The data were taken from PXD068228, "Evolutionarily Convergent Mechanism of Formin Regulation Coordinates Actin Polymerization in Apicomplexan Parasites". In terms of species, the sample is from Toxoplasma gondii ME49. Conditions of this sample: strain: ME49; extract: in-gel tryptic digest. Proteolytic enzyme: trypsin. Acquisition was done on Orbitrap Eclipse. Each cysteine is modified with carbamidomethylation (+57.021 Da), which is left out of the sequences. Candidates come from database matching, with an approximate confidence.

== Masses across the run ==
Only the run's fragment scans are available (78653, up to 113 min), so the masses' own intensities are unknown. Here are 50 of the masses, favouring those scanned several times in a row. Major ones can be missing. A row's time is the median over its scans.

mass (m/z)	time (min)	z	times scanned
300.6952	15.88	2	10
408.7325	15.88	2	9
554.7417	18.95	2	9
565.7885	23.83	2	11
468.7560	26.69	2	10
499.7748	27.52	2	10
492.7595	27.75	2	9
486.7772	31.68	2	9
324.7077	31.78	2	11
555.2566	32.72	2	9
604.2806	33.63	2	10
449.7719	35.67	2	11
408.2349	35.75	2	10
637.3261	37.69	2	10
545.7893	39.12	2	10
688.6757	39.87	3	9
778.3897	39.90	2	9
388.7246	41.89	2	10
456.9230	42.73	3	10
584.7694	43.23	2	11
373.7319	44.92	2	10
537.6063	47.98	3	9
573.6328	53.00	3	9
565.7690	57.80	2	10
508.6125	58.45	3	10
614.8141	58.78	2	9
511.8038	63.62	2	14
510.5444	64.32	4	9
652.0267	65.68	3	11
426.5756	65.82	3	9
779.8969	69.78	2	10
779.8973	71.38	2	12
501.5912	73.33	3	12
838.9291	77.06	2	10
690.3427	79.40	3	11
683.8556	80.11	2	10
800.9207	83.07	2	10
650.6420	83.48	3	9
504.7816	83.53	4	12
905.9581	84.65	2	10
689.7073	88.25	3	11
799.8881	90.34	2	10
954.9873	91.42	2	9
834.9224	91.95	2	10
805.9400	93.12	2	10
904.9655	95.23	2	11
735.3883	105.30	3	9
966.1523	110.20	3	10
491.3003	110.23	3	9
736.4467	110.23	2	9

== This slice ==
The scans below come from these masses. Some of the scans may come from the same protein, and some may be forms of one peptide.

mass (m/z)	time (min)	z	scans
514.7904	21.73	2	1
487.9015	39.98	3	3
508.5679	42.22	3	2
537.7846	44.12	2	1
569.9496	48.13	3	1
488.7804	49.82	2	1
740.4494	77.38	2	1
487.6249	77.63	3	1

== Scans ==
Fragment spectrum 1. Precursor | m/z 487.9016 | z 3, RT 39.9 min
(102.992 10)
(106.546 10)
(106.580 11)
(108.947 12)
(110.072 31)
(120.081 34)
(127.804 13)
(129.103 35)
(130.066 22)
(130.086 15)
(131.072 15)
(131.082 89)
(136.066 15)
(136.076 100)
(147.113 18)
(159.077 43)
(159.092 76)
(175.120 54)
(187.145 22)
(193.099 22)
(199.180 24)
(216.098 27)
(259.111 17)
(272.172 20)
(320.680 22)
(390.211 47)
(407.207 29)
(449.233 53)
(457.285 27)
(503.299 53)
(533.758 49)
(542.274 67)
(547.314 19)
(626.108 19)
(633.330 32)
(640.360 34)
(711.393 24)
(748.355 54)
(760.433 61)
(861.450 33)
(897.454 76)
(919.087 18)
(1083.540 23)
Possible peptides: {"SAGYWGEAHISAGR": "99%"}
Source protein: C3H1-type domain-containing protein (TGME49_212220, A0A125YVV8)
Labelled peaks: 175.120: y_1 +R, 390.211: y_4 +SAG, 503.299: y_5 +I, 640.360: y_6 +H, 320.680: y_6++, 711.393: y_7 +A, 897.454: y_9 +GE, 449.233: y_9++, 1083.540: y_10 +W, 542.274: y_10++, 159.077: b_2 +SA, 216.098: b_3 +G, 533.758: y_10-NH3++, 131.082: a_2, 110.072: imm. H, 136.076: imm. Y, 159.092: imm. W

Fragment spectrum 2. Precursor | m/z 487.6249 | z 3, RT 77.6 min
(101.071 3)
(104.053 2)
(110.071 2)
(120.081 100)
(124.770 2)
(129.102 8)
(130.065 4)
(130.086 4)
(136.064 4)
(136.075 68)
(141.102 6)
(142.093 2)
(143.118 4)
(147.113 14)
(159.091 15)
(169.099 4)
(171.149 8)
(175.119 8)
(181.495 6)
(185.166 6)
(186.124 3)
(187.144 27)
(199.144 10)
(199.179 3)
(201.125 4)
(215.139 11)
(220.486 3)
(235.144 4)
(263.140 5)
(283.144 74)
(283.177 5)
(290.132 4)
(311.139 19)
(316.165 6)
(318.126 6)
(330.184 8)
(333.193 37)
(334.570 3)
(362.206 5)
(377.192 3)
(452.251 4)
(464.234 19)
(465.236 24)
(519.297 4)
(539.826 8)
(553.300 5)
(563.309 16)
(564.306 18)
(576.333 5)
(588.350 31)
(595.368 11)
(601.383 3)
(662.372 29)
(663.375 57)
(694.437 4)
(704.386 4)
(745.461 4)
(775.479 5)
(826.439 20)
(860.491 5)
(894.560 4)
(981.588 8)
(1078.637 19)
Possible peptides: {"TLAPPSSLVALVHR": "99%"}
Source protein: RAP domain-containing protein (TGME49_270150, S8G9H8)
Labelled peaks: 175.119: y_1 +R, 595.368: y_5, 694.437: y_6 +V, 894.560: y_8 +SL, 981.588: y_9 +S, 1078.637: y_10 +P, 539.826: y_10++, 588.350: y_11++ +P, 215.139: b_2 +TL, 187.144: a_2, 110.071: imm. H

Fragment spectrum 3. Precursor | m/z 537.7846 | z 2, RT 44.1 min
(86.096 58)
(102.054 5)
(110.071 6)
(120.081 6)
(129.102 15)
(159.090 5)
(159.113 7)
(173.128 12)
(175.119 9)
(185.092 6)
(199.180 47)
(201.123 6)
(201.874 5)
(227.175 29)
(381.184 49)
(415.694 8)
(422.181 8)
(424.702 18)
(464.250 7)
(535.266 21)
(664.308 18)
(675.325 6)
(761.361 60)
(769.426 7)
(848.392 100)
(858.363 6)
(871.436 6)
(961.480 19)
Possible peptides: {"LLSPELCSR": "99%"}
Source protein: C3H1-type domain-containing protein (TGME49_212220, A0A125YVV8)
Labelled peaks: 175.119: y_1 +R, 422.181: y_3 +CS, 535.266: y_4 +L, 664.308: y_5 +E, 761.361: y_6 +P, 381.184: y_6++, 848.392: y_7 +S, 424.702: y_7++, 961.480: y_8 +L, 227.175: b_2 +LL, 415.694: y_7-H2O++, 199.180: a_2, 173.128: int LS-CO, 185.092: int SP, 201.123: int LS, 86.096: imm. L/I, 102.054: imm. E

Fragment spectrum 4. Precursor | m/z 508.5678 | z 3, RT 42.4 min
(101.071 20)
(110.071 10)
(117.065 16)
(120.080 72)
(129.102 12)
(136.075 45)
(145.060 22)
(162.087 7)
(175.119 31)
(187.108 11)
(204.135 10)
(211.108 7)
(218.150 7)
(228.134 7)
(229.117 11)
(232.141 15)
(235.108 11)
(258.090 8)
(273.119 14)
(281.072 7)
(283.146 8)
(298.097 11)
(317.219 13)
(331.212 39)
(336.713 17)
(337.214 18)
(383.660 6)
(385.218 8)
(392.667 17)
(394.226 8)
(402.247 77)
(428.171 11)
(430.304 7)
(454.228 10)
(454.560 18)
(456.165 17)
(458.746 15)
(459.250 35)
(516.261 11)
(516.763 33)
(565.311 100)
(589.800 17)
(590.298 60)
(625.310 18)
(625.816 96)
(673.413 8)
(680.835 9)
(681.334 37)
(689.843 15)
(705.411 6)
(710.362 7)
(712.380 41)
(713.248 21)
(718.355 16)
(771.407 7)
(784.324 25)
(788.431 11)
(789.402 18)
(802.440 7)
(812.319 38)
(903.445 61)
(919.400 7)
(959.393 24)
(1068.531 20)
Possible peptides: {"GTCHPCVFYAVGR": "99%"}
Source protein: C3H1-type domain-containing protein (TGME49_212220, A0A125YVV8)
Labelled peaks: 175.119: y_1 +R, 232.141: y_2 +G, 331.212: y_3 +V, 402.247: y_4 +A, 565.311: y_5 +Y, 712.380: y_6 +F, 1068.531: y_9 +PCV, 456.165: b_4, 713.248: b_6 +PC, 812.319: b_7 +V, 959.393: b_8 +F, 385.218: y_4-NH3, 428.171: a_4, 784.324: a_7, 228.134: int AVG, 235.108: int YA, 258.090: int PC, 298.097: int CH, 110.071: imm. H, 120.080: imm. F, 136.075: imm. Y

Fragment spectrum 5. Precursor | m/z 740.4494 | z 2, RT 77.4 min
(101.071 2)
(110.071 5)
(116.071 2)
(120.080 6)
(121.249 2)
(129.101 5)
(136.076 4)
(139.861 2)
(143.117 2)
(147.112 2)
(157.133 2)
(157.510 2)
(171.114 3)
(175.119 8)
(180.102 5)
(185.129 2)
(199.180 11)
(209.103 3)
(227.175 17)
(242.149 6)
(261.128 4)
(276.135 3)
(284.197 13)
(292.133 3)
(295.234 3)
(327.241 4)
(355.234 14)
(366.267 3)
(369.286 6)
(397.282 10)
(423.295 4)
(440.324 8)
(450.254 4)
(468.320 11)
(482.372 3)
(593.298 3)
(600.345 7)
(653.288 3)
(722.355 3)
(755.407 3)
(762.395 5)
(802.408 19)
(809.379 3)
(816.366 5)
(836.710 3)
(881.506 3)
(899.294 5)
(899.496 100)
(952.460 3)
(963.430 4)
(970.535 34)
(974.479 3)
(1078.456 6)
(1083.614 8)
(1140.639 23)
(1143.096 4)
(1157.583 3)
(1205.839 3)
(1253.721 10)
Possible peptides: {"ILLGLAPTTPVTQR": "99%"}
Source protein: RAP domain-containing protein (TGME49_270150, S8G9H8)
Labelled peaks: 175.119: y_1 +R, 600.345: y_5, 899.496: y_8 +PTT, 450.254: y_8++, 970.535: y_9 +A, 1083.614: y_10 +L, 1140.639: y_11 +G, 1253.721: y_12 +L, 227.175: b_2 +IL, 397.282: b_4 +LG, 199.180: a_2, 369.286: a_4, 143.117: int LG-CO, 157.133: int LA-CO, 171.114: int LG, 185.129: int LA, 242.149: int GLA, 284.197: int LLG, 355.234: int LGLA, 101.071: imm. Q

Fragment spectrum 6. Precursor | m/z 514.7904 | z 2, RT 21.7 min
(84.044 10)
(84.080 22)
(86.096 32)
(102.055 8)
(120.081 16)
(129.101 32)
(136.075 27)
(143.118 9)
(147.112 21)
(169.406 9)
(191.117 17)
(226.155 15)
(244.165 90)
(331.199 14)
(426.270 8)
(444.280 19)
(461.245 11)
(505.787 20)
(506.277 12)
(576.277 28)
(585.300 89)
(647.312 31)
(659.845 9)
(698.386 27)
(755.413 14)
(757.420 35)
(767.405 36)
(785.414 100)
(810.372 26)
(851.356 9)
Possible peptides: {"RALEDLSPK": "99%"}
Source protein: C3H1-type domain-containing protein (TGME49_212220, A0A125YVV8)
Labelled peaks: 147.112: y_1 +K, 244.165: y_2 +P, 331.199: y_3 +S, 444.280: y_4 +L, 585.300: b_5, 698.386: b_6 +L, 785.414: b_7 +S, 129.101: y_1-H2O, 226.155: y_2-H2O, 426.270: y_4-H2O, 767.405: b_7-H2O, 757.420: a_7, 505.787: precursor-H2O++, 506.277: precursor-NH3++, 84.044: imm. E-H2O, 84.080: imm. K-NH3, 86.096: imm. L/I, 102.055: imm. E

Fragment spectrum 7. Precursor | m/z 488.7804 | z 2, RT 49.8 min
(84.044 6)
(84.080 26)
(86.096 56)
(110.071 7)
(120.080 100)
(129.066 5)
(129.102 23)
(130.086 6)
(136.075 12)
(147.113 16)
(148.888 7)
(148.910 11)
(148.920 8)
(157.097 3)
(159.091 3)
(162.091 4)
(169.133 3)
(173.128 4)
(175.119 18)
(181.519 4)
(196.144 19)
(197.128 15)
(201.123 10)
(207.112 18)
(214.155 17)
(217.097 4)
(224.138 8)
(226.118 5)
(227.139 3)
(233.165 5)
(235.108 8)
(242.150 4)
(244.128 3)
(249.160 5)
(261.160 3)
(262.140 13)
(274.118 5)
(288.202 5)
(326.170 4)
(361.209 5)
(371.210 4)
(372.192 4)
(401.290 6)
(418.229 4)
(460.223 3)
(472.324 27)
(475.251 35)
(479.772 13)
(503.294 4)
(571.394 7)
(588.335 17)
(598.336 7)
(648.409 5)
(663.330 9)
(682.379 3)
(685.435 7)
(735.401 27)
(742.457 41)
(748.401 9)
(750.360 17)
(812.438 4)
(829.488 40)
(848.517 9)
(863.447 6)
Possible peptides: {"FSGNVALIR": "99%"}
Source protein: RAP domain-containing protein (TGME49_270150, S8G9H8)
Labelled peaks: 175.119: y_1 +R, 288.202: y_2 +I, 401.290: y_3 +L, 472.324: y_4 +A, 571.394: y_5 +V, 685.435: y_6 +N, 742.457: y_7 +G, 829.488: y_8 +S, 235.108: b_2 +FS, 217.097: b_2-H2O, 274.118: b_3-H2O, 207.112: a_2, 479.772: precursor-H2O++, 86.096: imm. L/I, 120.080: imm. F

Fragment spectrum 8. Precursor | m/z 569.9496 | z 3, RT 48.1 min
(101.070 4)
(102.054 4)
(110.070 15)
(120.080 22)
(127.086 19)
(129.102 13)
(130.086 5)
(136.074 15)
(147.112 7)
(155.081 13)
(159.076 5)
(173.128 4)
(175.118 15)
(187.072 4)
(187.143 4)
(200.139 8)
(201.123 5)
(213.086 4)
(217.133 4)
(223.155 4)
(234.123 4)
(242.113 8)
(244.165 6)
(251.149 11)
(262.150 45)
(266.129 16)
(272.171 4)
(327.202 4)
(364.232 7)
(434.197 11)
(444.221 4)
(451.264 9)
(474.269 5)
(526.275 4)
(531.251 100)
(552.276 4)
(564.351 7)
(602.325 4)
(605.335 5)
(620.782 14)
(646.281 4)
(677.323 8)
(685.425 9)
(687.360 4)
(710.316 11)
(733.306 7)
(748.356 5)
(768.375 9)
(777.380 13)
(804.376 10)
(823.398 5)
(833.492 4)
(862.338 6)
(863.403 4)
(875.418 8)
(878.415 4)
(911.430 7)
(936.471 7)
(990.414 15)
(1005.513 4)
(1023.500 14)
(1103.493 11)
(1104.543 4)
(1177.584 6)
Possible peptides: {"GPSLLHLQESDPGDSR": "99%"}
Source protein: RAP domain-containing protein (TGME49_270150, S8G9H8)
Labelled peaks: 175.118: y_1 +R, 262.150: y_2 +S, 434.197: y_4 +GD, 531.251: y_5 +P, 266.129: y_5++, 646.281: y_6 +D, 733.306: y_7 +S, 862.338: y_8 +E, 990.414: y_9 +Q, 1103.493: y_10 +L, 620.782: y_11++ +H, 677.323: y_12++ +L, 777.380: y_14++ +SL, 155.081: b_2 +GP, 242.113: b_3 +S, 605.335: b_6 +LLH, 1177.584: b_11, 768.375: y_14-H2O++, 127.086: a_2, 173.128: int SL-CO, 201.123: int SL, 213.086: int DP, 223.155: int LH-CO, 251.149: int LH, 364.232: int LLH, 451.264: int SLLH, 101.070: imm. Q, 102.054: imm. E, 110.070: imm. H
Apparently also in the isolation window: KAVVSTVFASDQVAER, charge 3, m/z 569.64; its peaks: 200.139: b_2, 474.269: y_4, 602.325: y_5, 685.425: b_7, 875.418: y_8

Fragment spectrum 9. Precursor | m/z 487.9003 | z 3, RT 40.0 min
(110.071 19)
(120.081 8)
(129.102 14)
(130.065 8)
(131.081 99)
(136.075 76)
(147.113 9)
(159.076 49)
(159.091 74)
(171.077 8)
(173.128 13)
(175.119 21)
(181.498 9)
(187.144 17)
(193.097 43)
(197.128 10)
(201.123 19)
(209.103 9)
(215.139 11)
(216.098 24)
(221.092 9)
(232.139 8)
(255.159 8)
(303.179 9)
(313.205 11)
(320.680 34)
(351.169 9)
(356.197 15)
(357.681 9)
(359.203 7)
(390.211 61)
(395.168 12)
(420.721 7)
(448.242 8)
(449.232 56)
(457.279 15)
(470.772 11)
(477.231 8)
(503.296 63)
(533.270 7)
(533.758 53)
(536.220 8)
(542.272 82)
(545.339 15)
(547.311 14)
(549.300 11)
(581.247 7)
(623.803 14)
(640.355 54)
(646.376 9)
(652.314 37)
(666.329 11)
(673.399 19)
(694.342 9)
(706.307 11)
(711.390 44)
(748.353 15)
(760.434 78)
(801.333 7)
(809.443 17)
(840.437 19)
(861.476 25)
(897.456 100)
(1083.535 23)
Same precursor as scan 1 and at about the same time. Recurring here: scan 1's y_5, y_6, y_6++, y_7, y_9, y_9++, y_10 and y_10++.
Possible peptides: {"SAGYWGEAHISAGR": "99%"}
Source protein: C3H1-type domain-containing protein (TGME49_212220, A0A125YVV8)
Labelled peaks: 175.119: y_1 +R, 232.139: y_2 +G, 303.179: y_3 +A, 390.211: y_4 +S, 503.296: y_5 +I, 640.355: y_6 +H, 320.680: y_6++, 711.390: y_7 +A, 356.197: y_7++, 840.437: y_8 +E, 420.721: y_8++, 897.456: y_9 +G, 449.232: y_9++, 1083.535: y_10 +W, 542.272: y_10++, 623.803: y_11++ +Y, 652.314: y_12++ +G, 159.076: b_2 +SA, 216.098: b_3 +G, 533.270: y_10-H2O++, 533.758: y_10-NH3++, 131.081: a_2, 173.128: int IS-CO, 193.097: int GY-CO, 201.123: int IS, 209.103: int AH, 221.092: int GY, 395.168: int GEAH, 110.071: imm. H, 136.075: imm. Y, 159.091: imm. W

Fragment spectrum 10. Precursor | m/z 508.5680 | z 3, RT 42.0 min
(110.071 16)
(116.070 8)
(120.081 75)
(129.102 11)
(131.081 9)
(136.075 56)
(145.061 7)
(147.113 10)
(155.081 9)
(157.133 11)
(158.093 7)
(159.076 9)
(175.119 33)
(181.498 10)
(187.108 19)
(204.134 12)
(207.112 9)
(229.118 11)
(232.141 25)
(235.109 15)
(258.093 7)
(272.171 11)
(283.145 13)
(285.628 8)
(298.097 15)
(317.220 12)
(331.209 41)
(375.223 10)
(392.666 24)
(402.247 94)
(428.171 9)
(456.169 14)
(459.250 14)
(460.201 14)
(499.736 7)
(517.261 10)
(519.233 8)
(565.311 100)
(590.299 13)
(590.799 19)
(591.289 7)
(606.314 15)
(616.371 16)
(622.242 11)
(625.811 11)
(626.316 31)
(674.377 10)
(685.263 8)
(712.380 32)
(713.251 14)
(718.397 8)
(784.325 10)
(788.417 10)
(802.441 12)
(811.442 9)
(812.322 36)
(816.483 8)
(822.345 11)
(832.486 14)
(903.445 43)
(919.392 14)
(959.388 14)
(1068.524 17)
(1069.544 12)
The same precursor as scan 4 and at about the same time. Shared peaks include that scan's b_8, y_1, y_2, y_3, y_4, y_5, y_6 and y_9.
Possible peptides: {"GTCHPCVFYAVGR": "99%"}
Source protein: C3H1-type domain-containing protein (TGME49_212220, A0A125YVV8)
Labelled peaks: 175.119: y_1 +R, 232.141: y_2 +G, 331.209: y_3 +V, 402.247: y_4 +A, 565.311: y_5 +Y, 712.380: y_6 +F, 811.442: y_7 +V, 1068.524: y_9 +PC, 159.076: b_2 +GT, 456.169: b_4 +CH, 713.251: b_6 +PC, 812.322: b_7 +V, 959.388: b_8 +F, 158.093: y_1-NH3, 131.081: a_2, 428.171: a_4, 784.325: a_7, 207.112: int YA-CO, 235.109: int YA, 258.093: int PC, 298.097: int CH, 110.071: imm. H, 120.081: imm. F, 136.075: imm. Y

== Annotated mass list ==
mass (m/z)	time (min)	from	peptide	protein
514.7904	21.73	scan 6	RALEDLSPK	C3H1-type domain-containing protein (A0A125YVV8)
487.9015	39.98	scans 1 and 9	SAGYWGEAHISAGR	C3H1-type domain-containing protein (A0A125YVV8)
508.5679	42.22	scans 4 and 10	GTCHPCVFYAVGR	C3H1-type domain-containing protein (A0A125YVV8)
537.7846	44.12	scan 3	LLSPELCSR	C3H1-type domain-containing protein (A0A125YVV8)
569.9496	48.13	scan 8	GPSLLHLQESDPGDSR	RAP domain-containing protein (S8G9H8)
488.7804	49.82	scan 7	FSGNVALIR	RAP domain-containing protein (S8G9H8)
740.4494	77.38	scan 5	ILLGLAPTTPVTQR	RAP domain-containing protein (S8G9H8)
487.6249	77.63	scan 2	TLAPPSSLVALVHR	RAP domain-containing protein (S8G9H8)

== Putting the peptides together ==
- Scans 1, 3, 4, 6, 9 and 10: 4 peptides of C3H1-type domain-containing protein (TGME49_212220, A0A125YVV8). These scans cover residues 167-179, 266-274, 278-291 and 312-320 of its 981 residues.
- Scans 2, 5, 7 and 8: 4 peptides of RAP domain-containing protein (TGME49_270150, S8G9H8). These scans cover residues 938-951, 1298-1306, 1572-1585 and 1632-1647 of its 1841 residues.